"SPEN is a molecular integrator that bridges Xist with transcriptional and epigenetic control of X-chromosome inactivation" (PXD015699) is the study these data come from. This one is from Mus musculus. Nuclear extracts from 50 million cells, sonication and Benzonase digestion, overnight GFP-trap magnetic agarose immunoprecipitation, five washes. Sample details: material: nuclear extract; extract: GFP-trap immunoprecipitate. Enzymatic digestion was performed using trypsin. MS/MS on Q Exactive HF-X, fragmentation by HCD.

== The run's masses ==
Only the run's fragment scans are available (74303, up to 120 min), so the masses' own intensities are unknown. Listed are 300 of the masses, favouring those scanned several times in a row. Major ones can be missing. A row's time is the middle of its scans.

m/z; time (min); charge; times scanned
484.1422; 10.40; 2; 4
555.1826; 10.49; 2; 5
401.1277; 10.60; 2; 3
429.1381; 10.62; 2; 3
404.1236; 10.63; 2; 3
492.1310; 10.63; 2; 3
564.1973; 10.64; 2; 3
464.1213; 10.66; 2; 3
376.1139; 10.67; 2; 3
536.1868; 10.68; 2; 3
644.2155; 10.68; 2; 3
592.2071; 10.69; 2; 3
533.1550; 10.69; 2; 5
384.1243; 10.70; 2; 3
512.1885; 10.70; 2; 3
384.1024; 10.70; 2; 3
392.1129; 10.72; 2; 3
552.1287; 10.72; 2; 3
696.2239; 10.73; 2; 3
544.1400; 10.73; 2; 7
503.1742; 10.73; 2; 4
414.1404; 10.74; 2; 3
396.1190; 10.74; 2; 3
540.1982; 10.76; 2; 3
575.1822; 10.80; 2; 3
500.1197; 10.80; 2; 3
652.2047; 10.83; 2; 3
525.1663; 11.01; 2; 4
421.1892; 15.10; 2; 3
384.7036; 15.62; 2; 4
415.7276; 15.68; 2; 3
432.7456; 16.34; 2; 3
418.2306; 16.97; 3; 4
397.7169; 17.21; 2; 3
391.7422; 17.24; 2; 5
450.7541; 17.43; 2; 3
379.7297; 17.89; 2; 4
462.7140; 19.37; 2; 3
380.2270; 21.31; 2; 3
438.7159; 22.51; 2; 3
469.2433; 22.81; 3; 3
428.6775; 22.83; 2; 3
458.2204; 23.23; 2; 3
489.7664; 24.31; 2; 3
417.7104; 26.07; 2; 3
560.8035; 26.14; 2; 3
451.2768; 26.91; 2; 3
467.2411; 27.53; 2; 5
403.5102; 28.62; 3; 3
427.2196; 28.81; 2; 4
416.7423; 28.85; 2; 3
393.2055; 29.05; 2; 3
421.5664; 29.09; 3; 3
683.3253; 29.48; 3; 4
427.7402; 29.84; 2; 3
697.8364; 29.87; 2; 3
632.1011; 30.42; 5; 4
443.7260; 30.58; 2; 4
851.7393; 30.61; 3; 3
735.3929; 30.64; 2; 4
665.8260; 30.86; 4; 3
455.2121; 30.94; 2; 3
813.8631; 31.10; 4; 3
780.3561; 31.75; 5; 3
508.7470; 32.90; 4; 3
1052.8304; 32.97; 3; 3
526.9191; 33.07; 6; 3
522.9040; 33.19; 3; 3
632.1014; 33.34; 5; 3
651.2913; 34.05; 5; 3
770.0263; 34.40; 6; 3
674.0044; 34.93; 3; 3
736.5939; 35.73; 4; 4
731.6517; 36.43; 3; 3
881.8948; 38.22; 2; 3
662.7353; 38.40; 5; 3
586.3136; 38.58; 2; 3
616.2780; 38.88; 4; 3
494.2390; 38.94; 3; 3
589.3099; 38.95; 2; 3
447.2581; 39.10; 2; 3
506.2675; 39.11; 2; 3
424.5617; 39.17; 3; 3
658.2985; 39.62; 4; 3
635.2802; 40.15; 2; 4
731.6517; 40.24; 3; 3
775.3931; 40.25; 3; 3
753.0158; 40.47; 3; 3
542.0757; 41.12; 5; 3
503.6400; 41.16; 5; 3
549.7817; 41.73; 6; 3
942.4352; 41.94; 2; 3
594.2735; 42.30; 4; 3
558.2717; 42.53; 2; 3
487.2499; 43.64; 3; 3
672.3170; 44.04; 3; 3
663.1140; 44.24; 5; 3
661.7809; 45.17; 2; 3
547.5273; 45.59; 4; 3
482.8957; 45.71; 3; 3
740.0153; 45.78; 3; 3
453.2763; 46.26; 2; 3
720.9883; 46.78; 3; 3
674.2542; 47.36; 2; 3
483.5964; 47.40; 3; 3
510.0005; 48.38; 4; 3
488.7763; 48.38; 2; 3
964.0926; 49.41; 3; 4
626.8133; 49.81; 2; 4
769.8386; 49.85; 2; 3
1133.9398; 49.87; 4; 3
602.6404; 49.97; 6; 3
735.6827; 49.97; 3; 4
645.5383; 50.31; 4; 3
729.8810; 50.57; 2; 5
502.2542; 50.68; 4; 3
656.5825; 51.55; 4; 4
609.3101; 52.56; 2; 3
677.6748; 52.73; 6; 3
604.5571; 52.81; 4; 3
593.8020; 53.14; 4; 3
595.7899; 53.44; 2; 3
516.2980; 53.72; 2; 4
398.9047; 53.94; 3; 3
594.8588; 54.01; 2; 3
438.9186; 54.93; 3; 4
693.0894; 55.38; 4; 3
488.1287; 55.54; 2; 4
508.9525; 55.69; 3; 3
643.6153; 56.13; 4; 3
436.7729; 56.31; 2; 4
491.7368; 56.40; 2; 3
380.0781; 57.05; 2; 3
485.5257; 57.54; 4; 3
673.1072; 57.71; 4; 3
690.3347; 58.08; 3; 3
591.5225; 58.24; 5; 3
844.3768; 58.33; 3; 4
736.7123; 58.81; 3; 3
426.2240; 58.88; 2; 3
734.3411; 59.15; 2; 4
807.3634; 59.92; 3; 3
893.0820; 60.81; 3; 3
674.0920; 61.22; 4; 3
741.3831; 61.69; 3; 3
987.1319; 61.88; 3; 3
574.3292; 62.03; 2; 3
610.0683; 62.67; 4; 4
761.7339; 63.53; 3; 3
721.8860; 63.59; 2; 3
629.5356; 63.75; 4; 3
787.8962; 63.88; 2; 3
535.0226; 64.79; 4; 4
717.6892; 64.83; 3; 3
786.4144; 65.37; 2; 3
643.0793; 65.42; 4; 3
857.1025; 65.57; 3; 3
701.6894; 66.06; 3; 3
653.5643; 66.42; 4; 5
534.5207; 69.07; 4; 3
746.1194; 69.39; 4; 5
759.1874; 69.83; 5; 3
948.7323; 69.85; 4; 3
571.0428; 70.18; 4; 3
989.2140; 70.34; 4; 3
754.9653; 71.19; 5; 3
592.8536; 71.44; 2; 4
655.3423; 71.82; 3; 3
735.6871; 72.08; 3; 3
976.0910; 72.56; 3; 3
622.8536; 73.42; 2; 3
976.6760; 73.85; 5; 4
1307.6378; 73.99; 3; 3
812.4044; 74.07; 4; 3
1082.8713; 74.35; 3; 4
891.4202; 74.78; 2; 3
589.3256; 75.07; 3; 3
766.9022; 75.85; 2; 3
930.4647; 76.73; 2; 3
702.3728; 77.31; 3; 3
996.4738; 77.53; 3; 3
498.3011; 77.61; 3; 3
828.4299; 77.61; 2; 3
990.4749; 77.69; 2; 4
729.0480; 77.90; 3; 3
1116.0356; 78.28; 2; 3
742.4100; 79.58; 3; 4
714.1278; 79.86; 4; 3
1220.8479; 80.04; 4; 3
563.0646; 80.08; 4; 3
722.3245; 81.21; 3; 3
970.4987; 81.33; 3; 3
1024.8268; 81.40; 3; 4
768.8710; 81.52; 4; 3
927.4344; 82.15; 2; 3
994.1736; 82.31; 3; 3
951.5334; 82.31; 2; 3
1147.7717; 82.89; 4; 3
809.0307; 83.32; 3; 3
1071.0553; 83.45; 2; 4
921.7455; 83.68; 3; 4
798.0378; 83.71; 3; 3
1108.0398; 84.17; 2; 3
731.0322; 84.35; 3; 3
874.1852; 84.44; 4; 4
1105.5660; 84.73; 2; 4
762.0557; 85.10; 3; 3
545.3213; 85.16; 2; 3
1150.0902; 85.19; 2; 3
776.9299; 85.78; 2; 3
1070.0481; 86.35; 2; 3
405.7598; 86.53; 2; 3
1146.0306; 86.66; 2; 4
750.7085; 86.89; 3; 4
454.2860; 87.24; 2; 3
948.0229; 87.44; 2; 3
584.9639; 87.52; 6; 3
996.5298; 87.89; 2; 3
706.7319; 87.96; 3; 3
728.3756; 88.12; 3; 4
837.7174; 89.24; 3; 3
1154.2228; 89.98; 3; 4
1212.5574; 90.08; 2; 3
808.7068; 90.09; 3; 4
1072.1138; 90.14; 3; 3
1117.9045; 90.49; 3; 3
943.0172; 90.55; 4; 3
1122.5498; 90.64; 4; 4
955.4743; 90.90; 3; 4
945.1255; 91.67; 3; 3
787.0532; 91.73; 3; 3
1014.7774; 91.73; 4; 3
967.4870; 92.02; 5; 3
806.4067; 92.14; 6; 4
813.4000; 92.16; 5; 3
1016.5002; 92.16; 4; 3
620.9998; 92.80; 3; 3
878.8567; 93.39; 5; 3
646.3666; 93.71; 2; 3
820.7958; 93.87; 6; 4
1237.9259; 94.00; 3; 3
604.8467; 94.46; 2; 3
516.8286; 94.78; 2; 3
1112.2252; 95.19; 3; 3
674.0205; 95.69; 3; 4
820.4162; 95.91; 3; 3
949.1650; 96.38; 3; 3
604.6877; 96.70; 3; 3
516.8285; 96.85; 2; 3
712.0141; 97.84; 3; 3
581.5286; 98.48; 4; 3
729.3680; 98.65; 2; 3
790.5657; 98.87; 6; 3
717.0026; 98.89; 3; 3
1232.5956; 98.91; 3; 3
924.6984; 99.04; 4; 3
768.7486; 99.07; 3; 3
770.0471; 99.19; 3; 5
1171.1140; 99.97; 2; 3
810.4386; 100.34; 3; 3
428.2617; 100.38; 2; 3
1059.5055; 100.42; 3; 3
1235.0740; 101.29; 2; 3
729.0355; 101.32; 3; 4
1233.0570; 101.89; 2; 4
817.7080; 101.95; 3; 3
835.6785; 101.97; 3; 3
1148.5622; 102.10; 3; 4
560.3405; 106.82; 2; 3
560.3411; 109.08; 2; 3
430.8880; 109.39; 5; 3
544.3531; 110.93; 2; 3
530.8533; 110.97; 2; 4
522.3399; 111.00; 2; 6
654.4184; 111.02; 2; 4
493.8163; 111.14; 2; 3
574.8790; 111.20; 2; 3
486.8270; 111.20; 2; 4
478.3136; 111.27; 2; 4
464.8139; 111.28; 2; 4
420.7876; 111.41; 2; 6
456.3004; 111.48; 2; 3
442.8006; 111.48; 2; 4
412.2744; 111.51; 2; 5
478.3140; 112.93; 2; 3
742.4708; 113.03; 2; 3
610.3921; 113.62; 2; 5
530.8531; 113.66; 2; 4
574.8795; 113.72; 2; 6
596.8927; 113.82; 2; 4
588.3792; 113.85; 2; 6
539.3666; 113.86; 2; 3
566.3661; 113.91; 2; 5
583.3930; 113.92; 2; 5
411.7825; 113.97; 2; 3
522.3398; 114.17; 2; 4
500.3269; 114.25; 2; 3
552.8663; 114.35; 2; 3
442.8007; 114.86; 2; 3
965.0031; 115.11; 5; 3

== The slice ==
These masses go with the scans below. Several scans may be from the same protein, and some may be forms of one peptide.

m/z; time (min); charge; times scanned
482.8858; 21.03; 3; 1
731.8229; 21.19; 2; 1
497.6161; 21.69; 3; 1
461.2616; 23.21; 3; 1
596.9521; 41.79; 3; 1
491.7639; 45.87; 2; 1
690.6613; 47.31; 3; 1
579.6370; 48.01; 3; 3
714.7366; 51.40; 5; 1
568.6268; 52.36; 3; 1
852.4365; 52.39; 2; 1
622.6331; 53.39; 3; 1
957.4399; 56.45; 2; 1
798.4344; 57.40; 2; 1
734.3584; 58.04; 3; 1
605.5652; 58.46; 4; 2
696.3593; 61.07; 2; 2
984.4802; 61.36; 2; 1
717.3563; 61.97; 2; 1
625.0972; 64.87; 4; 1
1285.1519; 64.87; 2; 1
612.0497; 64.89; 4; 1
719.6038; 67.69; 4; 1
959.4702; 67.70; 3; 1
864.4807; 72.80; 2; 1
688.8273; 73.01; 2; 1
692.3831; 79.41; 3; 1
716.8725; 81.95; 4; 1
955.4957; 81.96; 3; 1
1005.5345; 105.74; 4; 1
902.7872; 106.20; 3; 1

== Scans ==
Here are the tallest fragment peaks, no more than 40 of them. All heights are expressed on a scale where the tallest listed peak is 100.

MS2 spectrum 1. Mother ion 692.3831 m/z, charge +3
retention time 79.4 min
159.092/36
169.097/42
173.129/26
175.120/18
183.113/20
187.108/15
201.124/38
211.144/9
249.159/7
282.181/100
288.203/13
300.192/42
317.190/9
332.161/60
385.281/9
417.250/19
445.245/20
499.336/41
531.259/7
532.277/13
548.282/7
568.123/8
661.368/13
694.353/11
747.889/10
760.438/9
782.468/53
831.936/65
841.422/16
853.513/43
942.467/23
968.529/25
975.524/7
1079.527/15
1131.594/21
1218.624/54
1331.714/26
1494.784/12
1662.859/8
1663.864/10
Peptide: ISVLPAYLSYDAPWPVRK
Estimated confidence: 99%
Not ruled out: n/a
From: Cleavage and polyadenylation specificity factor subunit 1 (Cpsf1, Q9EPU4)
Matched peaks:
- 159.092: Imm-W
- 169.097: int(PA)
- 173.129: a2
- 183.113: b2-H2O
- 187.108: int(SV)
- 201.124: b2
- 211.144: int(LP)
- 282.181: b3-H2O
- 300.192: b3
- 332.161: int(PAY)
- 445.245: int(LPAY)
- 499.336: y4
- 532.277: int(PAYLS)
- 747.889: y12²⁺
- 782.468: y6
- 831.936: y14²⁺
- 853.513: y7
- 968.529: y8
- 1131.594: y9
- 1218.624: y10
- 1331.714: y11
- 1494.784: y12
- 1662.859: y14
- 1663.864: y14 isotope

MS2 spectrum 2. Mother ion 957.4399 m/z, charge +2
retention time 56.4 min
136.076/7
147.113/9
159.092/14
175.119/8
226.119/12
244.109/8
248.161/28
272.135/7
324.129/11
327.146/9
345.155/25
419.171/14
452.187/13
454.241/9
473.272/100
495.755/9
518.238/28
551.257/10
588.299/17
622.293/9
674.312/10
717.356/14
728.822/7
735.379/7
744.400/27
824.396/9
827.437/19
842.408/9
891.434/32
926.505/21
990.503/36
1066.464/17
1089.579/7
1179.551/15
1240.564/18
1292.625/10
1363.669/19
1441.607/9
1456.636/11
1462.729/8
Peptide: WGTLTDC[Trioxidation]VVM[Oxidation]RDPQTK
Estimated confidence: 90%
Not ruled out: n/a
From: Heterogeneous nuclear ribonucleoprotein A3 (Hnrnpa3, Q8BG05)
Matched peaks:
- 147.113: y1
- 159.092: Imm-W
- 226.119: int(PQ)
- 244.109: b2
- 248.161: y2
- 272.135: int(RD)
- 327.146: b3-H2O
- 345.155: b3
- 419.171: int(M[Oxidation]RD)
- 473.272: y4
- 495.755: y8²⁺
- 518.238: int(VM[Oxidation]RD)
- 588.299: y5
- 674.312: b6
- 728.822: y12²⁺
- 744.400: y6
- 827.437: y7-CH4SO
- 891.434: y7
- 926.505: y8-CH4SO
- 990.503: y8
- 1089.579: y9
- 1240.564: y10
- 1441.607: b12
- 1456.636: y12

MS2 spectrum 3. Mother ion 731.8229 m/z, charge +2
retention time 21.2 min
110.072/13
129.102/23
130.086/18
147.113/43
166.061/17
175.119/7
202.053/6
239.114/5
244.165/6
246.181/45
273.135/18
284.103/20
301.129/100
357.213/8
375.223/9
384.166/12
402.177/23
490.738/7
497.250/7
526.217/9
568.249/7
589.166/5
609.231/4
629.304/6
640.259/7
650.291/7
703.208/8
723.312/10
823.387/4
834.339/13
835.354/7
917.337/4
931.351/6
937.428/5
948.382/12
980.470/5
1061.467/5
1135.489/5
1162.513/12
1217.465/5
Peptide: YHTINGHNC[Trioxidation]EVK
Estimated confidence: 90%
Not ruled out: n/a
From: Heterogeneous nuclear ribonucleoprotein A3 (Hnrnpa3, Q8BG05)
Matched peaks:
- 110.072: Imm-H
- 129.102: y1-H2O
- 130.086: y1-NH3
- 147.113: y1
- 239.114: int(HT)
- 246.181: y2
- 273.135: a2
- 301.129: b2
- 357.213: y3-H2O
- 375.223: y3
- 384.166: b3-H2O
- 402.177: b3
- 497.250: b4-H2O
- 526.217: y4
- 609.231: b10²⁺
- 629.304: b5
- 640.259: y5
- 650.291: y11²⁺
- 723.312: precursor-NH3²⁺
- 823.387: b7
- 834.339: y7
- 931.351: y8-NH3
- 937.428: b8
- 948.382: y8
- 1061.467: y9
- 1162.513: y10
- 1217.465: b10

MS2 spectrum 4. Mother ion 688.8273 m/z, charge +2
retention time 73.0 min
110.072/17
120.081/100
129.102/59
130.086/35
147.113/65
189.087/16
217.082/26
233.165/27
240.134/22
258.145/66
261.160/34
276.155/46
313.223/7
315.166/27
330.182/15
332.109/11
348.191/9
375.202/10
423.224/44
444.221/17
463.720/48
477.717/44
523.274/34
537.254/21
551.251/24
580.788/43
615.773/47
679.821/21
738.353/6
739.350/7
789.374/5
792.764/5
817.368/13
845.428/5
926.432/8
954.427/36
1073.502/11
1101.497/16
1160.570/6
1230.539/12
Peptide: TDDSLREHFEK
Estimated confidence: 99%
Not ruled out: n/a
From: Heterogeneous nuclear ribonucleoprotein A3 (Hnrnpa3, Q8BG05)
Matched peaks:
- 110.072: Imm-H
- 120.081: Imm-F
- 129.102: y1-H2O
- 130.086: y1-NH3
- 147.113: y1
- 189.087: a2
- 217.082: b2
- 258.145: y2-H2O
- 276.155: y2
- 332.109: b3
- 423.224: y3
- 477.717: b8²⁺
- 523.274: y8²⁺
- 551.251: b9²⁺
- 580.788: y9²⁺
- 615.773: b10²⁺
- 679.821: precursor-H2O²⁺
- 789.374: a7
- 817.368: b7
- 845.428: y6
- 926.432: a8
- 954.427: b8
- 1073.502: a9
- 1101.497: b9
- 1160.570: y9
- 1230.539: b10

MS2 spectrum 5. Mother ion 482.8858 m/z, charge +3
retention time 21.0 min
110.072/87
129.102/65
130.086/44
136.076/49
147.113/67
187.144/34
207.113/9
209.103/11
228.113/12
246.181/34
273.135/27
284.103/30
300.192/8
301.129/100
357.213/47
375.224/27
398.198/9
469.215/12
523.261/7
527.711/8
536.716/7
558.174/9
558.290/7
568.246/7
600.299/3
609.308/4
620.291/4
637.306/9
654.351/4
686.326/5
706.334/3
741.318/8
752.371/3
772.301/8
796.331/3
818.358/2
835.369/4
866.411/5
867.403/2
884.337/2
Compared with scan 3, this peptide measures about 16.00 Da lighter. Recurring here: scan 3's b2, y1, y2 and y3.
Peptide: YHTINGHNC[Dioxidation]EVK
Estimated confidence: 90%
Not ruled out: n/a
From: Heterogeneous nuclear ribonucleoprotein A3 (Hnrnpa3, Q8BG05)
Matched peaks:
- 110.072: Imm-H
- 129.102: y1-H2O
- 130.086: y1-NH3
- 136.076: Imm-Y
- 147.113: y1
- 246.181: y2
- 273.135: a2
- 301.129: b2
- 357.213: y3-H2O
- 375.224: y3
- 469.215: b8²⁺
- 527.711: b9-H2O²⁺
- 536.716: b9²⁺
- 686.326: b6

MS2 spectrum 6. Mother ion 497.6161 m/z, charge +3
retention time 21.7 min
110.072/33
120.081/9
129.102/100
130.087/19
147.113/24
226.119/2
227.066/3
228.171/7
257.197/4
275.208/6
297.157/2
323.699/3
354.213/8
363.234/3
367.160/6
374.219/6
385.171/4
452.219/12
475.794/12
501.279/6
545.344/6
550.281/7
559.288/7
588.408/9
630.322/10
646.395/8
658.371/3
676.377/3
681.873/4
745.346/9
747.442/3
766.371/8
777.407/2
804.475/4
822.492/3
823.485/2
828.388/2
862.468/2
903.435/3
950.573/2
Peptide: [Glu->pyro-Glu]-EDSVKPGAHLTVKK
Estimated confidence: 70%
Not ruled out: n/a
From: Heterogeneous nuclear ribonucleoprotein A3 (Hnrnpa3, Q8BG05), if the peptide is right
Matched peaks:
- 110.072: Imm-H
- 129.102: y1-H2O
- 130.087: y1-NH3
- 147.113: y1
- 226.119: int(PGA)
- 227.066: b2
- 228.171: int(VK)
- 257.197: y2-H2O
- 275.208: y2
- 354.213: int(KPGA)
- 363.234: y6²⁺
- 452.219: b9²⁺
- 475.794: y9²⁺
- 550.281: b11-H2O²⁺
- 559.288: b11²⁺
- 588.408: y5
- 766.371: b8
- 903.435: b9
- 950.573: y9

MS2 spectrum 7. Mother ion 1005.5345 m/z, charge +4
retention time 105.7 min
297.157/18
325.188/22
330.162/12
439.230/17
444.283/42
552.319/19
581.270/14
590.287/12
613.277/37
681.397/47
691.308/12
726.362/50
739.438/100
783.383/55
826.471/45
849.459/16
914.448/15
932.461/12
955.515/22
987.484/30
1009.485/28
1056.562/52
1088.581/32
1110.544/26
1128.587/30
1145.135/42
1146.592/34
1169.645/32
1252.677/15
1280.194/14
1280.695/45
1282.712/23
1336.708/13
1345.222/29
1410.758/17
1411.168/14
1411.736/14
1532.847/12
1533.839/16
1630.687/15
Peptide: LTGGGSNMTLTLPLNNLVNTSDIGGPAQLLTESPPTPLSK
Estimated confidence: 90%
Not ruled out: n/a
From: Transcription factor Sp2 (Sp2, Q9D2H6)
Matched peaks:
- 297.157: int(PAQ)
- 325.188: int(PLN)
- 439.230: int(PLNN)
- 444.283: y4
- 552.319: int(PLNNL)
- 739.438: y7
- 826.471: y8
- 914.448: b10-H2O
- 932.461: b10
- 955.515: y9
- 1056.562: y10
- 1128.587: b12-H2O
- 1146.592: b12
- 1169.645: y11

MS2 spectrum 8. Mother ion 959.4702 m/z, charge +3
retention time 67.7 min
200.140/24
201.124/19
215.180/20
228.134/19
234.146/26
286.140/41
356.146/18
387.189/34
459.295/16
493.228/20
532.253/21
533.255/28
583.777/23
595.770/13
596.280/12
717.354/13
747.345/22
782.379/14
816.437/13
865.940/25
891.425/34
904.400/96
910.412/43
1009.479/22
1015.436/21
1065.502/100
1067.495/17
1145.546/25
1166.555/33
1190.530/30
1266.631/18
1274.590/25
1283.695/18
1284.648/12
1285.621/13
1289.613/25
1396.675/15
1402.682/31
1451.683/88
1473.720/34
Peptide: YLLDRDDPSDVLAKELQPQADSGDSK isolated at M+1
Estimated confidence: 90%
Not ruled out: n/a
From: Nuclear receptor coactivator 3 (Ncoa3, O09000)
Matched peaks:
- 234.146: y2
- 493.228: y5
- 595.770: b10²⁺
- 865.940: b15²⁺
- 891.425: b7
- 904.400: y9
- 1015.436: y10-NH3
- 1145.546: y11
- 1190.530: b10
- 1274.590: y12
- 1289.613: b11
- 1402.682: b12
- 1473.720: b13

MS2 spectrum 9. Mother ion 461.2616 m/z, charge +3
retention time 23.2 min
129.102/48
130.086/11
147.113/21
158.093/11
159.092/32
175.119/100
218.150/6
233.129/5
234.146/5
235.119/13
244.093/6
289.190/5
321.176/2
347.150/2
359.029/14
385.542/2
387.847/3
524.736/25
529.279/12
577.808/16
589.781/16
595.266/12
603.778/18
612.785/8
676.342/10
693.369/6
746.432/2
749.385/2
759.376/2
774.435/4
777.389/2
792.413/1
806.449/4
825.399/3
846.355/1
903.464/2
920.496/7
Peptide: KVPHNINFREK
Estimated confidence: 99%
Not ruled out: n/a
From: Cleavage and polyadenylation specificity factor subunit 1 (Cpsf1, Q9EPU4)
Matched peaks:
- 129.102: y1-H2O
- 130.086: y1-NH3
- 147.113: y1
- 385.542: y9³⁺
- 529.279: y8²⁺
- 577.808: y9²⁺
- 676.342: y5-NH3
- 693.369: y5
- 806.449: y6
- 903.464: y7-NH3
- 920.496: y7

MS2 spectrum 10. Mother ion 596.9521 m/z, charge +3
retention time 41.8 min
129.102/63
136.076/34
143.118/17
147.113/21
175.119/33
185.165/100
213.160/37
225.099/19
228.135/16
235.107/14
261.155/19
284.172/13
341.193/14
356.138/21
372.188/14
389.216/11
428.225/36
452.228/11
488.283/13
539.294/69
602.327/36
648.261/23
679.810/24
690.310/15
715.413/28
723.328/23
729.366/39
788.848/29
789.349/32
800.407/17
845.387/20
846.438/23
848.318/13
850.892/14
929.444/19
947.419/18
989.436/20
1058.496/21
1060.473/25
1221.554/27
Peptide: VLMSHYEEAMGLSGHK
Estimated confidence: 99%
Not ruled out: n/a
From: NFATC2-interacting protein (Nfatc2ip, O09130)
Matched peaks:
- 129.102: y1-H2O
- 136.076: Imm-Y
- 147.113: y1
- 185.165: a2
- 213.160: b2
- 225.099: int(SH)
- 284.172: y2
- 341.193: y3
- 356.138: int(MSH)
- 428.225: y4
- 679.810: y12²⁺
- 723.328: y13²⁺
- 729.366: y7
- 788.848: y14²⁺
- 789.349: y14²⁺ isotope
- 800.407: y8
- 845.387: y15²⁺
- 929.444: y9
- 989.436: b8
- 1058.496: y10
- 1060.473: b9
- 1221.554: y11

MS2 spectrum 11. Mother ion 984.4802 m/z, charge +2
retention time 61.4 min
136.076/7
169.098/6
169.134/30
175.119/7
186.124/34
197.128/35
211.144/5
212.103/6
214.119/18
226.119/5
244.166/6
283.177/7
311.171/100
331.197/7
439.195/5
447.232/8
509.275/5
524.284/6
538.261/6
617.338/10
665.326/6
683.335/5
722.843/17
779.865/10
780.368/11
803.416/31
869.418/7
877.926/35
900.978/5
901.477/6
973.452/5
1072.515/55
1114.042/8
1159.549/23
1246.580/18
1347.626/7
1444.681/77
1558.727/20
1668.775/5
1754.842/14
Peptide: NVPVNPTSSPGDWGLANSR
Estimated confidence: 99%
Not ruled out: n/a
From: Nuclear receptor coactivator 3 (Ncoa3, O09000)
Matched peaks:
- 169.134: int(VP-CO)
- 175.119: y1
- 186.124: a2
- 197.128: int(VP)
- 212.103: int(NP)
- 214.119: b2
- 283.177: a3
- 311.171: b3
- 447.232: y4
- 509.275: int(PVNPT)
- 524.284: b5
- 617.338: y6
- 722.843: y14²⁺
- 779.865: y15²⁺
- 780.368: y15²⁺ isotope
- 803.416: y7
- 869.418: y17-NH3²⁺
- 877.926: y17²⁺
- 1072.515: y10
- 1159.549: y11
- 1246.580: y12
- 1347.626: y13
- 1444.681: y14
- 1558.727: y15
- 1754.842: y17

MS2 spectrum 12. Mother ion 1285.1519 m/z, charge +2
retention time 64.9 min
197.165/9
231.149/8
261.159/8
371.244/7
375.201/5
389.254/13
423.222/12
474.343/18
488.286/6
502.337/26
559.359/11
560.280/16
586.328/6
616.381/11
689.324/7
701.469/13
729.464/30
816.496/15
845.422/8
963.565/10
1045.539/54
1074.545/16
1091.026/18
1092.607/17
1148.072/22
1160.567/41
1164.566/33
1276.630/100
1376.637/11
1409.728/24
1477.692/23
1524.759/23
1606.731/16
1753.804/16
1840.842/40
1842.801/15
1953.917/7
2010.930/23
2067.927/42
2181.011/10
Relative to scan 4, the neutral mass is about 1192.65 Da heavier. Recurring here: that scan's y3, y6 and y9. Moved by the same mass: that scan's b2 to 1409.728 (b13 here), b3 to 1524.759 (b14 here).
Peptide: KLFIGGLSFETTDDSLREHFEK
Estimated confidence: 99%
Not ruled out: n/a
From: Heterogeneous nuclear ribonucleoprotein A3 (Hnrnpa3, Q8BG05)
Matched peaks:
- 261.159: int(LF)
- 371.244: b3-H2O
- 375.201: int(FIGG)
- 389.254: b3
- 423.222: y3
- 474.343: a4
- 502.337: b4
- 559.359: b5
- 560.280: y4
- 616.381: b6
- 689.324: y5
- 701.469: a7
- 729.464: b7
- 816.496: b8
- 845.422: y6
- 963.565: b9
- 1045.539: y8
- 1091.026: y19²⁺
- 1092.607: b10
- 1160.567: y9
- 1164.566: y20²⁺
- 1276.630: precursor-NH3²⁺
- 1376.637: y11
- 1409.728: b13
- 1477.692: y12
- 1524.759: b14
- 1606.731: y13
- 1753.804: y14
- 1840.842: y15
- 1953.917: y16
- 2010.930: y17

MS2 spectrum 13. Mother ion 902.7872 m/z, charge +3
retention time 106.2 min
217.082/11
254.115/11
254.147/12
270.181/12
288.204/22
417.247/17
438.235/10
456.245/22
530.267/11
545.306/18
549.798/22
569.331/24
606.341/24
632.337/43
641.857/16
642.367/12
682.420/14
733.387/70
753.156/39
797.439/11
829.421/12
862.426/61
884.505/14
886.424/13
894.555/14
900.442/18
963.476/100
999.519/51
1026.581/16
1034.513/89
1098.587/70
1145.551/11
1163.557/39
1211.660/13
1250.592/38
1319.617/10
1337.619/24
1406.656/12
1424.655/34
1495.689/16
Peptide: LGVADIIDCVVLASSSEATETSQELR
Estimated confidence: 99%
Not ruled out: n/a
From: NFATC2-interacting protein (Nfatc2ip, O09130)
Matched peaks:
- 217.082: int(SE)
- 270.181: b3
- 288.204: y2
- 417.247: y3
- 438.235: b5-H2O
- 456.245: b5
- 545.306: y4
- 569.331: b6
- 632.337: y5
- 682.420: b7
- 733.387: y6
- 797.439: b8
- 862.426: y7
- 900.442: b9
- 963.476: y8
- 999.519: b10
- 1034.513: y9
- 1098.587: b11
- 1145.551: y10-H2O
- 1163.557: y10
- 1211.660: b12
- 1250.592: y11
- 1319.617: y12-H2O
- 1337.619: y12
- 1406.656: y13-H2O
- 1424.655: y13
- 1495.689: y14

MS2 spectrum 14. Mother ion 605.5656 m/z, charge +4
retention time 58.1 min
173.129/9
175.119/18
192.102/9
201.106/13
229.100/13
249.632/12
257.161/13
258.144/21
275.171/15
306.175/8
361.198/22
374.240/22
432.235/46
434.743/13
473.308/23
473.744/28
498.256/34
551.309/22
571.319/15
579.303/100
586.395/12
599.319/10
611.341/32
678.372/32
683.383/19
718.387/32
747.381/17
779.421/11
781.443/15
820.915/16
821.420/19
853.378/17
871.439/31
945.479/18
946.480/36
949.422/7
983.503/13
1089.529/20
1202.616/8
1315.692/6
Peptide: RGFAFVTFD[Dehydrated]DHDTVDKIVVQK
Estimated confidence: 20%
Not ruled out: RGFAFVTFDD[Dehydrated]HDTVDKIVVQK (20%); RGFAFVTFDDHD[Dehydrated]TVDKIVVQK (20%); RGFAFVTFDDHDTVD[Dehydrated]KIVVQK (20%)
From: Heterogeneous nuclear ribonucleoprotein A3 (Hnrnpa3, Q8BG05), if the peptide is right
Matched peaks for the first candidate:
- 257.161: y2-H2O
- 258.144: y2-NH3
- 275.171: y2
- 361.198: b3
- 374.240: y3
- 432.235: b4
- 473.308: y4
- 551.309: a5
- 579.303: b5
- 586.395: y5
- 678.372: b6
- 747.381: y13²⁺
- 779.421: b7
- 820.915: y14²⁺
- 821.420: y14²⁺ isotope
- 853.378: b15²⁺
- 871.439: y15²⁺

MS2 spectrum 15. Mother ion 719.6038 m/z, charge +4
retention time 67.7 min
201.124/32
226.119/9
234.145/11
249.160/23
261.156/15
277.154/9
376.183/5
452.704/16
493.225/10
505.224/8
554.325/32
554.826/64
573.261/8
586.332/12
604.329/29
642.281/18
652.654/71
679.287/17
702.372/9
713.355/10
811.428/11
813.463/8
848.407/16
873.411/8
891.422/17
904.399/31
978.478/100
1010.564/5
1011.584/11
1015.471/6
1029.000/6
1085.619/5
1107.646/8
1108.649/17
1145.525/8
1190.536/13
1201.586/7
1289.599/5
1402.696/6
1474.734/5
Peptide: YLLDRDDPSDVLAKELQPQADSGDSK
Estimated confidence: 90%
Not ruled out: n/a
From: Nuclear receptor coactivator 3 (Ncoa3, O09000)
Matched peaks:
- 234.145: y2
- 249.160: a2
- 277.154: b2
- 452.704: y9²⁺
- 493.225: y5
- 679.287: y7
- 873.411: b7-H2O
- 891.422: b7
- 904.399: y9
- 1190.536: b10
- 1289.599: b11
- 1402.696: b12

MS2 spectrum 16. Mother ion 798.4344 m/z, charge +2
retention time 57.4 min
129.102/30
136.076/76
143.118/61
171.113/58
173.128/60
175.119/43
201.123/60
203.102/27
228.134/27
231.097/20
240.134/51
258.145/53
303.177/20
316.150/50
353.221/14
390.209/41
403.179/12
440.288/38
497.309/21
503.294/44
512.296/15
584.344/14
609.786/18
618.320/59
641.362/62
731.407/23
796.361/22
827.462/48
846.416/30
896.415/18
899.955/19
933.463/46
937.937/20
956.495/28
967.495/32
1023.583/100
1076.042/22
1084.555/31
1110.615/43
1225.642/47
Peptide: AVSLDSPVSVGSGPPVK
Estimated confidence: 99%
Not ruled out: n/a
From: Nuclear receptor coactivator 3 (Ncoa3, O09000)
Matched peaks:
- 129.102: y1-H2O
- 143.118: a2
- 171.113: b2
- 173.128: int(SL-CO)
- 201.123: int(SL)
- 240.134: b3-H2O
- 258.145: b3
- 316.150: int(SLD)
- 353.221: b4-H2O
- 403.179: int(SLDS)
- 440.288: y4
- 497.309: y5
- 503.294: y11-H2O²⁺
- 512.296: y11²⁺
- 584.344: y6
- 641.362: y7
- 827.462: y9
- 1023.583: y11
- 1110.615: y12
- 1225.642: y13

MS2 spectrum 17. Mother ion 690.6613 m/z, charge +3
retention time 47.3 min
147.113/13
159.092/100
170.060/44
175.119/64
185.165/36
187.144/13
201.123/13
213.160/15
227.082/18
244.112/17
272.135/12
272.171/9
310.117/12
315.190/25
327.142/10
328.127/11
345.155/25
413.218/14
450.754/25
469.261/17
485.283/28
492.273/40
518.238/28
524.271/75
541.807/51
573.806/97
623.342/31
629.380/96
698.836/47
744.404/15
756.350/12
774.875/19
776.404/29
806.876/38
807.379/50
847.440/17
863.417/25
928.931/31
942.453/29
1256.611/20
Relative to scan 2, this peptide measures about 156.10 Da heavier. The peaks in common include scan 2's b2 and b3. Shifted by that mass, divided by the ion's charge: that scan's y4 to 629.380 (y5 here), y5 to 744.404 (y6 here), y8²⁺ to 573.806 (y9²⁺ here), y12²⁺ to 806.876 (y13²⁺ here).
Peptide: WGTLTDC[Trioxidation]VVM[Oxidation]RDPQTKR
Estimated confidence: 90%
Not ruled out: n/a
From: Heterogeneous nuclear ribonucleoprotein A3 (Hnrnpa3, Q8BG05)
Matched peaks:
- 159.092: Imm-W
- 175.119: y1
- 244.112: b2
- 272.135: int(RD)
- 315.190: y5²⁺
- 327.142: b3-H2O
- 345.155: b3
- 450.754: y7²⁺
- 492.273: y8-CH4SO²⁺
- 518.238: int(VM[Oxidation]RD)
- 524.271: y8²⁺
- 541.807: y9-CH4SO²⁺
- 573.806: y9²⁺
- 623.342: y10²⁺
- 629.380: y5
- 698.836: y11²⁺
- 744.404: y6
- 756.350: y12²⁺
- 774.875: y13-CH4SO²⁺
- 806.876: y13²⁺
- 807.379: y13²⁺ isotope
- 863.417: y14²⁺
- 942.453: y16²⁺

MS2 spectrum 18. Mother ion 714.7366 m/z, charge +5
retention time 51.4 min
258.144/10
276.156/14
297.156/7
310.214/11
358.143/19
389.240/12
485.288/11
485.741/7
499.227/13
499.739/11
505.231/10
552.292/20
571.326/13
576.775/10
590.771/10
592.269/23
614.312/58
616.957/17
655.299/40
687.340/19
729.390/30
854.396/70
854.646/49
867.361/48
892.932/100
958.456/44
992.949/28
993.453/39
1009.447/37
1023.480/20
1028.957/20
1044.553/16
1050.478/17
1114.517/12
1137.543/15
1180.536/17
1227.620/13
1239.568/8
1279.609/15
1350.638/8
Peptide: GVSAYSGHYIAHVKDPQSGEWYKFNDEDIEK
Estimated confidence: 60%
Not ruled out: n/a
From: Ubiquitin carboxyl-terminal hydrolase 48 (Usp48, Q3V0C5), if the peptide is right
Matched peaks:
- 258.144: y2-H2O
- 276.156: y2
- 297.156: b4-H2O
- 389.240: y3
- 505.231: y8²⁺
- 992.949: y16²⁺
- 993.453: y16²⁺ isotope
- 1009.447: y8
- 1050.478: y17²⁺
- 1114.517: y18²⁺
- 1137.543: y9

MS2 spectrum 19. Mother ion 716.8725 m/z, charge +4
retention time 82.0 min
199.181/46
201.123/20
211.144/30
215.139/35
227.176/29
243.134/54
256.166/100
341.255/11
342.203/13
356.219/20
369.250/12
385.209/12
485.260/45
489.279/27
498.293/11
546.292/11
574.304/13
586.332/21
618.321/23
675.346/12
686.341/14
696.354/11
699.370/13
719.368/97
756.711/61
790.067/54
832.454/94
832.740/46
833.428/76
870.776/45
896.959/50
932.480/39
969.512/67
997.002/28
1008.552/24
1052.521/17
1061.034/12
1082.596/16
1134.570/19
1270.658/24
Peptide: AALLEVFQEAHAQSVGMLHLTESINR
Estimated confidence: 75%
Not ruled out: n/a
Matched peaks:
- 199.181: int(LL-CO)
- 201.123: int(SI)
- 215.139: int(LT)
- 227.176: int(LL)
- 243.134: int(LE)
- 256.166: b3
- 341.255: a4
- 342.203: int(LEV)
- 356.219: int(LLE)
- 369.250: b4
- 485.260: y8²⁺
- 489.279: y4
- 498.293: b5
- 618.321: y5
- 696.354: b13-NH3²⁺
- 719.368: y6
- 756.711: y20³⁺
- 832.454: y7
- 896.959: y16²⁺
- 932.480: y17²⁺
- 969.512: y8
- 997.002: y18²⁺
- 1052.521: y19-NH3²⁺
- 1061.034: y19²⁺
- 1082.596: y9
- 1134.570: y20²⁺
- 1270.658: y11

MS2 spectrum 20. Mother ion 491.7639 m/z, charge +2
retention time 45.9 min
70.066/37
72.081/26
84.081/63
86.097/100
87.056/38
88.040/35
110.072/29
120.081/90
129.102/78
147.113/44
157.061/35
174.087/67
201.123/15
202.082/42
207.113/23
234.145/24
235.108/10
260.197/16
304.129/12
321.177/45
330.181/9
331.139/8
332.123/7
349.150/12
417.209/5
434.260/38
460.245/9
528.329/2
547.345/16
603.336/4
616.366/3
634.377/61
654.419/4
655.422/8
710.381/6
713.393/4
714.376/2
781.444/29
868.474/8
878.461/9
Peptide: NSFSILSSK
Estimated confidence: 99%
Not ruled out: n/a
From: Transcription factor Sp2 (Sp2, Q9D2H6)
Matched peaks:
- 84.081: Imm-K-NH3
- 86.097: Imm-L/I
- 87.056: a1
- 120.081: Imm-F
- 129.102: y1-H2O
- 147.113: y1
- 174.087: a2
- 201.123: int(SI)
- 202.082: b2
- 207.113: int(SF-CO)
- 234.145: y2
- 235.108: int(SF)
- 321.177: y3
- 331.139: b3-H2O
- 332.123: b3-NH3
- 349.150: b3
- 434.260: y4
- 547.345: y5
- 616.366: y6-H2O
- 634.377: y6
- 781.444: y7
- 868.474: y8

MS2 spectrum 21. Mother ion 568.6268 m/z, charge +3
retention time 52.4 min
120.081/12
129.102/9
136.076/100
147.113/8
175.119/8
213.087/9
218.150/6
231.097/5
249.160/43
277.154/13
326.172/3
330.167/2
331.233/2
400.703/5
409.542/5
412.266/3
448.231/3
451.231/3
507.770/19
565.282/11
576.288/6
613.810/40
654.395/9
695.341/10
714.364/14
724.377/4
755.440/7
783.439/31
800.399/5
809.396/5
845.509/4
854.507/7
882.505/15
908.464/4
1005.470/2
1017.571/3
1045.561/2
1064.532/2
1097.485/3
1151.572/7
Peptide: YLYLSTMERSELAK
Estimated confidence: 90%
Not ruled out: n/a
From: Cleavage and polyadenylation specificity factor subunit 1 (Cpsf1, Q9EPU4)
Matched peaks:
- 129.102: y1-H2O
- 136.076: Imm-Y
- 147.113: y1
- 218.150: y2
- 249.160: a2
- 277.154: b2
- 330.167: int(SEL)
- 331.233: y3
- 576.288: y10²⁺
- 714.364: y12²⁺
- 1064.532: y9
- 1151.572: y10
Another precursor seems to contribute: LRAALEEVYPDLTPEENRR [z=4] - y1 175.119, b4 412.266, b6 654.395, b7 783.439, y6 800.399, b8 882.505, b9 1045.561

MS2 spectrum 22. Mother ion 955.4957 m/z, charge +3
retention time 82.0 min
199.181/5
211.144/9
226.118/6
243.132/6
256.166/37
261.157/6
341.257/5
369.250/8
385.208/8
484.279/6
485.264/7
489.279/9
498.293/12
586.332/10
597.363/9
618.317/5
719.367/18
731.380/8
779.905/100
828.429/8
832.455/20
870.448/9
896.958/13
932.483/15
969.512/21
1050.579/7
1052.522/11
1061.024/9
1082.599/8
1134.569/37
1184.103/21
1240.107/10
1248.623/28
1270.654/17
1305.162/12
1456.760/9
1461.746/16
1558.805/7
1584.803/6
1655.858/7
Peptide: AALLEVFQEAHAQSVGMLHLTESINR
Estimated confidence: 75%
Not ruled out: n/a
Matched peaks:
- 243.132: int(LE)
- 256.166: b3
- 341.257: a4
- 369.250: b4
- 485.264: y8²⁺
- 489.279: y4
- 498.293: b5
- 597.363: b6
- 618.317: y5
- 719.367: y6
- 828.429: y15²⁺
- 832.455: y7
- 870.448: y23³⁺
- 896.958: y16²⁺
- 932.483: y17²⁺
- 969.512: y8
- 1052.522: y19-NH3²⁺
- 1061.024: y19²⁺
- 1082.599: y9
- 1134.569: y20²⁺
- 1184.103: y21²⁺
- 1240.107: y22-NH3²⁺
- 1248.623: y22²⁺
- 1270.654: y11
- 1305.162: y23²⁺
- 1456.760: y13
- 1584.803: y14
- 1655.858: y15

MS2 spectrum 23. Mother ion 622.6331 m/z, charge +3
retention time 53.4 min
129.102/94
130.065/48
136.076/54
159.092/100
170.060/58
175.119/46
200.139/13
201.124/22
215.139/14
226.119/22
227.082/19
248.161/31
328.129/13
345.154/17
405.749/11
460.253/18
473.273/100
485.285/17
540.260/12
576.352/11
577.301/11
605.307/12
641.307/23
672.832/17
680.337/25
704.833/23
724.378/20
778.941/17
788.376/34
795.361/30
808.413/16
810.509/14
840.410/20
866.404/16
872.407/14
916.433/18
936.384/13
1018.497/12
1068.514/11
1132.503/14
Compared with scan 2, the neutral mass is about 47.99 Da lighter. Shared peaks include scan 2's b3, y2 and y4. Moved by the same mass, divided by the ion's charge: that scan's y12²⁺ to 704.833.
Peptide: WGTLTDCVVM[Oxidation]RDPQTK
Estimated confidence: 90%
Not ruled out: n/a
From: Heterogeneous nuclear ribonucleoprotein A3 (Hnrnpa3, Q8BG05)
Matched peaks:
- 129.102: y1-H2O
- 159.092: Imm-W
- 248.161: y2
- 345.154: b3
- 473.273: y4
- 672.832: y12-CH4SO²⁺
- 704.833: y12²⁺
- 808.413: y15-CH4SO²⁺
- 840.410: y15²⁺

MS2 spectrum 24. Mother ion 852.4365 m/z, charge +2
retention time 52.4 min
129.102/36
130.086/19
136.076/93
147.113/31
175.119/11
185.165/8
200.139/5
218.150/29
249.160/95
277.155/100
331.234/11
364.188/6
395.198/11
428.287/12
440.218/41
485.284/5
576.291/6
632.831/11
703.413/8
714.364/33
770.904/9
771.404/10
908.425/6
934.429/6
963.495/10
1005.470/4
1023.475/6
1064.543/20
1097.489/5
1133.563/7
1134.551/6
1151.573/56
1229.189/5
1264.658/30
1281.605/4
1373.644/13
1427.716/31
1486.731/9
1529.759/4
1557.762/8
Same neutral mass as scan 21, in a different charge state and at about the same time. Shared peaks include that scan's b2, y1, y2, y3, y9, y10, y10²⁺ and y12²⁺.
Peptide: YLYLSTMERSELAK
Estimated confidence: 99%
Not ruled out: n/a
From: Cleavage and polyadenylation specificity factor subunit 1 (Cpsf1, Q9EPU4)
Matched peaks:
- 129.102: y1-H2O
- 130.086: y1-NH3
- 136.076: Imm-Y
- 147.113: y1
- 200.139: y2-H2O
- 218.150: y2
- 249.160: a2
- 277.155: b2
- 331.234: y3
- 364.188: int(YLS)
- 440.218: b3
- 576.291: y10²⁺
- 632.831: y11²⁺
- 703.413: y6
- 714.364: y12²⁺
- 770.904: y13²⁺
- 771.404: y13²⁺ isotope
- 963.495: y8
- 1064.543: y9
- 1133.563: y10-H2O
- 1134.551: y10-NH3
- 1151.573: y10
- 1264.658: y11
- 1373.644: b11
- 1427.716: y12
- 1486.731: b12
- 1529.759: a13
- 1557.762: b13

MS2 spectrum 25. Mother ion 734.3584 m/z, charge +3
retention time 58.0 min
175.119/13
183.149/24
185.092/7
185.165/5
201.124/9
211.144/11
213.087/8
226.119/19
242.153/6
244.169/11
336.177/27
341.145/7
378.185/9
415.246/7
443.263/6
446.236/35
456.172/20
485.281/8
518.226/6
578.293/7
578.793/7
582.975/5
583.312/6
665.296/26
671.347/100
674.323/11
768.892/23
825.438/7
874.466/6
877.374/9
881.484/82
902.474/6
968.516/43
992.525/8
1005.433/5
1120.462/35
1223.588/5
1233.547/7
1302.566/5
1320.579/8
Peptide: KMEEFPDQDISPLPQPSSR
Estimated confidence: 99%
Not ruled out: n/a
From: NFATC2-interacting protein (Nfatc2ip, O09130)
Matched peaks:
- 175.119: y1
- 183.149: int(PL-CO)
- 185.092: int(SP)
- 201.124: int(IS)
- 211.144: int(PL)
- 213.087: int(PD)
- 226.119: int(PQ)
- 336.177: y6²⁺
- 341.145: int(PDQ)
- 446.236: y4
- 456.172: int(PDQD)
- 518.226: b4
- 665.296: b5
- 671.347: y6
- 768.892: y14²⁺
- 877.374: b7
- 881.484: y8
- 968.516: y9
- 1005.433: b8
- 1120.462: b9
- 1233.547: b10
- 1302.566: b11-H2O
- 1320.579: b11

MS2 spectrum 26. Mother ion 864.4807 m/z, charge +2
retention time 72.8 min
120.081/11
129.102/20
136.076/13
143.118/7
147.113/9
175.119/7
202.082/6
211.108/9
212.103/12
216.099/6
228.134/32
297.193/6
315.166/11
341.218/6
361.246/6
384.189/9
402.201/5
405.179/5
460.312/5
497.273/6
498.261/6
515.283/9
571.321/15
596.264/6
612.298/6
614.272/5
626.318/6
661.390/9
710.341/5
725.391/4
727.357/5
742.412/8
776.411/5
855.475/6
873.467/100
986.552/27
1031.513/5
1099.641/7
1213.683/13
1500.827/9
Peptide: VQSSLNLIPDNSSLLK
Estimated confidence: 99%
Not ruled out: n/a
From: NFATC2-interacting protein (Nfatc2ip, O09130)
Matched peaks:
- 129.102: y1-H2O
- 147.113: y1
- 202.082: int(NS)
- 211.108: b2-NH3
- 216.099: int(QS)
- 228.134: b2
- 315.166: b3
- 341.218: int(LNL)
- 384.189: b4-H2O
- 402.201: b4
- 460.312: y4
- 497.273: b5-H2O
- 498.261: b5-NH3
- 515.283: b5
- 612.298: b6-NH3
- 661.390: y6
- 725.391: b7-NH3
- 742.412: b7
- 776.411: y7
- 855.475: precursor-H2O²⁺
- 873.467: y8
- 986.552: y9
- 1099.641: y10
- 1213.683: y11
- 1500.827: y14

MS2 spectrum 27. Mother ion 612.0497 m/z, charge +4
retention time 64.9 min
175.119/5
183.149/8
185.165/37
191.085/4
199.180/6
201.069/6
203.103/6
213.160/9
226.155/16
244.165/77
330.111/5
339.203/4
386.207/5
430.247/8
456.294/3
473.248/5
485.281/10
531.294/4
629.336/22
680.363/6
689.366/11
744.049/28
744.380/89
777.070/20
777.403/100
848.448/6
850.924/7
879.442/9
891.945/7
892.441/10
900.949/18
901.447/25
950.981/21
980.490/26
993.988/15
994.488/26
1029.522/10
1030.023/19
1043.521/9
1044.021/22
Peptide: MSEPLQNVVDHMANHLGVSPNR
Estimated confidence: 60%
Not ruled out: n/a
From: NFATC2-interacting protein (Nfatc2ip, O09130), if the peptide is right
Matched peaks:
- 175.119: y1
- 191.085: a2
- 201.069: b2-H2O
- 330.111: b3-H2O
- 386.207: y3
- 473.248: y4
- 629.336: y6
- 980.490: b9-H2O

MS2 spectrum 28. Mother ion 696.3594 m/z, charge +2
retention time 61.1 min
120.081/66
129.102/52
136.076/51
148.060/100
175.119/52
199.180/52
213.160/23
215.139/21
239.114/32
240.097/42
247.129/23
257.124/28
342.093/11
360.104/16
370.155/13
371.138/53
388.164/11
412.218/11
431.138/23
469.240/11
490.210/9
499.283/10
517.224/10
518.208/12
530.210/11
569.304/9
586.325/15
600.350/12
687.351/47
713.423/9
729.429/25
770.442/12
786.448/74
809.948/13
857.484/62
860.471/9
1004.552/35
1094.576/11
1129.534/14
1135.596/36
Peptide: QQMFAGPSSLGLR
Estimated confidence: 99%
Not ruled out: n/a
From: Nuclear receptor coactivator 3 (Ncoa3, O09000)
Matched peaks:
- 120.081: Imm-F
- 175.119: y1
- 239.114: b2-H2O
- 240.097: b2-NH3
- 257.124: b2
- 370.155: b3-H2O
- 371.138: b3-NH3
- 388.164: b3
- 517.224: b4-H2O
- 518.208: b4-NH3
- 687.351: precursor-H2O²⁺
- 729.429: y7
- 786.448: y8
- 857.484: y9
- 1004.552: y10
- 1135.596: y11

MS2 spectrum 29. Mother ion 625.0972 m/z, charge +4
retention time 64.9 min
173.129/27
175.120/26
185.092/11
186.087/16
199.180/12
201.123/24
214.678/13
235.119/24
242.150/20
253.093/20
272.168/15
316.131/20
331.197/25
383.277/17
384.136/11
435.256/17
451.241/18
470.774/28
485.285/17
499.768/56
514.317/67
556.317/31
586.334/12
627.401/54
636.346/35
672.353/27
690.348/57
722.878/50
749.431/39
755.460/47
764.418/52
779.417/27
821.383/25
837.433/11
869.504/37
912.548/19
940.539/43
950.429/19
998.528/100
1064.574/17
Peptide: RLLMLQNALTTMLPHHAGLNPR
Estimated confidence: 99%
Not ruled out: n/a
From: Cleavage and polyadenylation specificity factor subunit 1 (Cpsf1, Q9EPU4)
Matched peaks:
- 175.120: y1
- 186.087: int(NA)
- 235.119: int(PH)
- 242.150: int(LQ)
- 383.277: b3
- 435.256: b7²⁺
- 451.241: y8²⁺
- 470.774: b8²⁺
- 499.768: y9²⁺
- 514.317: b4
- 556.317: y5
- 627.401: b5
- 672.353: y12²⁺
- 722.878: y13²⁺
- 755.460: b6
- 764.418: y7
- 779.417: y14²⁺
- 869.504: b7
- 912.548: a8
- 940.539: b8
- 998.528: y9

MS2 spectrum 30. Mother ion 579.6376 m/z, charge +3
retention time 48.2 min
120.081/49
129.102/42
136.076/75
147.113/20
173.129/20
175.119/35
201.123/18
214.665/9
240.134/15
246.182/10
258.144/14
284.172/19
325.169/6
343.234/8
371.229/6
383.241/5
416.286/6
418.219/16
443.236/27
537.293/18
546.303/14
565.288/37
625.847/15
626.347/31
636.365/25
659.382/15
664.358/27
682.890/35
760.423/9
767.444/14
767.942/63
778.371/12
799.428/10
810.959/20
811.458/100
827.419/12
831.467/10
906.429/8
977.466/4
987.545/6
Peptide: DLREYTQATIYVHK
Estimated confidence: 99%
Not ruled out: n/a
From: Ubiquitin carboxyl-terminal hydrolase 48 (Usp48, Q3V0C5)
Matched peaks:
- 129.102: y1-H2O
- 136.076: Imm-Y
- 147.113: y1
- 201.123: a2
- 284.172: y2
- 383.241: y3
- 546.303: y4
- 659.382: y5
- 760.423: y6
- 778.371: b6
- 831.467: y7
- 906.429: b7
- 977.466: b8

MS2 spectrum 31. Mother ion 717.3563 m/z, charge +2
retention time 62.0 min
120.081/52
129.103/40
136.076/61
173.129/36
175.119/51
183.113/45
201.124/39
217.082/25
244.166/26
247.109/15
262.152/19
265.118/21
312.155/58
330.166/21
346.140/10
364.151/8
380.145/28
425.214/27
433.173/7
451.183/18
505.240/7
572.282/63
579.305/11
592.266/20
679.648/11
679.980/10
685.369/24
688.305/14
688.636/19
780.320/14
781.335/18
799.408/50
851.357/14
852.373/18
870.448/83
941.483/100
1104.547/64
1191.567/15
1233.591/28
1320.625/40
Peptide: ISEYAANIFYSR
Estimated confidence: 99%
Not ruled out: n/a
From: Ubiquitin carboxyl-terminal hydrolase 48 (Usp48, Q3V0C5)
Matched peaks:
- 120.081: Imm-F
- 136.076: Imm-Y
- 173.129: a2
- 175.119: y1
- 183.113: b2-H2O
- 201.124: b2
- 217.082: int(SE)
- 262.152: y2
- 312.155: b3-H2O
- 330.166: b3
- 346.140: int(EYA-H2O)
- 364.151: int(EYA)
- 380.145: int(SEY)
- 425.214: y3
- 451.183: int(SEYA)
- 572.282: y4
- 685.369: y5
- 799.408: y6
- 870.448: y7
- 941.483: y8
- 1104.547: y9
- 1233.591: y10
- 1320.625: y11

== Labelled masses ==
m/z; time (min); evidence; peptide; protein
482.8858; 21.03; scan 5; YHTINGHNC[Dioxidation]EVK; Hnrnpa3
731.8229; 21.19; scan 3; YHTINGHNC[Trioxidation]EVK; Hnrnpa3
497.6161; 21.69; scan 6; [Glu->pyro-Glu]-EDSVKPGAHLTVKK (uncertain); Hnrnpa3, if the peptide is right
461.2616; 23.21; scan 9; KVPHNINFREK; Cpsf1
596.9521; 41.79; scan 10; VLMSHYEEAMGLSGHK; Nfatc2ip
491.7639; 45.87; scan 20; NSFSILSSK; Sp2
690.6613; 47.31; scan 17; WGTLTDC[Trioxidation]VVM[Oxidation]RDPQTKR; Hnrnpa3
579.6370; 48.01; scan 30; DLREYTQATIYVHK; Usp48
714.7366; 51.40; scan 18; GVSAYSGHYIAHVKDPQSGEWYKFNDEDIEK (uncertain); Usp48, if the peptide is right
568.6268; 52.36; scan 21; YLYLSTMERSELAK; Cpsf1
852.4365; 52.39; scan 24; YLYLSTMERSELAK; Cpsf1
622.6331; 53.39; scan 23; WGTLTDCVVM[Oxidation]RDPQTK; Hnrnpa3
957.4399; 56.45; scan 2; WGTLTDC[Trioxidation]VVM[Oxidation]RDPQTK; Hnrnpa3
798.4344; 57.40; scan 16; AVSLDSPVSVGSGPPVK; Ncoa3
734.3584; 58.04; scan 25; KMEEFPDQDISPLPQPSSR; Nfatc2ip
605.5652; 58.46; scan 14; RGFAFVTFD[Dehydrated]DHDTVDKIVVQK (only a guess); Hnrnpa3, if the peptide is right
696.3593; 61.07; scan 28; QQMFAGPSSLGLR; Ncoa3
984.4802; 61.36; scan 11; NVPVNPTSSPGDWGLANSR; Ncoa3
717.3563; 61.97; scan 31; ISEYAANIFYSR; Usp48
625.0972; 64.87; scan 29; RLLMLQNALTTMLPHHAGLNPR; Cpsf1
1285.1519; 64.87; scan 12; KLFIGGLSFETTDDSLREHFEK; Hnrnpa3
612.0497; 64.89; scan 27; MSEPLQNVVDHMANHLGVSPNR (uncertain); Nfatc2ip, if the peptide is right
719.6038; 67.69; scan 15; YLLDRDDPSDVLAKELQPQADSGDSK; Ncoa3
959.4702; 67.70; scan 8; YLLDRDDPSDVLAKELQPQADSGDSK isolated at M+1; Ncoa3
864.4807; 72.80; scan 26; VQSSLNLIPDNSSLLK; Nfatc2ip
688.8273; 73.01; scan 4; TDDSLREHFEK; Hnrnpa3
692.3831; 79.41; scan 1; ISVLPAYLSYDAPWPVRK; Cpsf1
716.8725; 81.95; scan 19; AALLEVFQEAHAQSVGMLHLTESINR (uncertain); -
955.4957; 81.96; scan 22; AALLEVFQEAHAQSVGMLHLTESINR (uncertain); -
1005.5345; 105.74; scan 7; LTGGGSNMTLTLPLNNLVNTSDIGGPAQLLTESPPTPLSK; Sp2
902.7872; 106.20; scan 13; LGVADIIDCVVLASSSEATETSQELR; Nfatc2ip

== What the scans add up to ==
- Scans 1, 9, 21, 24 and 29: 4 peptides of Cleavage and polyadenylation specificity factor subunit 1 (Cpsf1, Q9EPU4). These scans cover residues 892-902, 996-1013, 1356-1377 and 1405-1418 of its 1441 residues.
- Scans 2, 3, 4, 5, 12, 17 and 23: 5 peptides of Heterogeneous nuclear ribonucleoprotein A3 (Hnrnpa3, Q8BG05). These scans cover residues 36-74 and 188-199 of its 379 residues. Scans 6 and 14 may belong here too.
- Scans 7 and 20: 2 peptides of Transcription factor Sp2 (Sp2, Q9D2H6). These scans cover residues 82-90 and 202-241 of its 612 residues.
- Scans 8, 11, 15, 16 and 28: 4 peptides of Nuclear receptor coactivator 3 (Ncoa3, O09000). These scans cover residues 732-757, 818-830, 845-861 and 897-915 of its 1398 residues.
- Scans 10, 13, 25 and 26: 4 peptides of NFATC2-interacting protein (Nfatc2ip, O09130). These scans cover residues 121-136, 181-199, 317-342 and 366-381 of its 412 residues. Scan 27 may belong here too.
- Scans 30 and 31: 2 peptides of Ubiquitin carboxyl-terminal hydrolase 48 (Usp48, Q3V0C5). These scans cover residues 529-540 and 872-885 of its 1052 residues. Scan 18 may belong here too.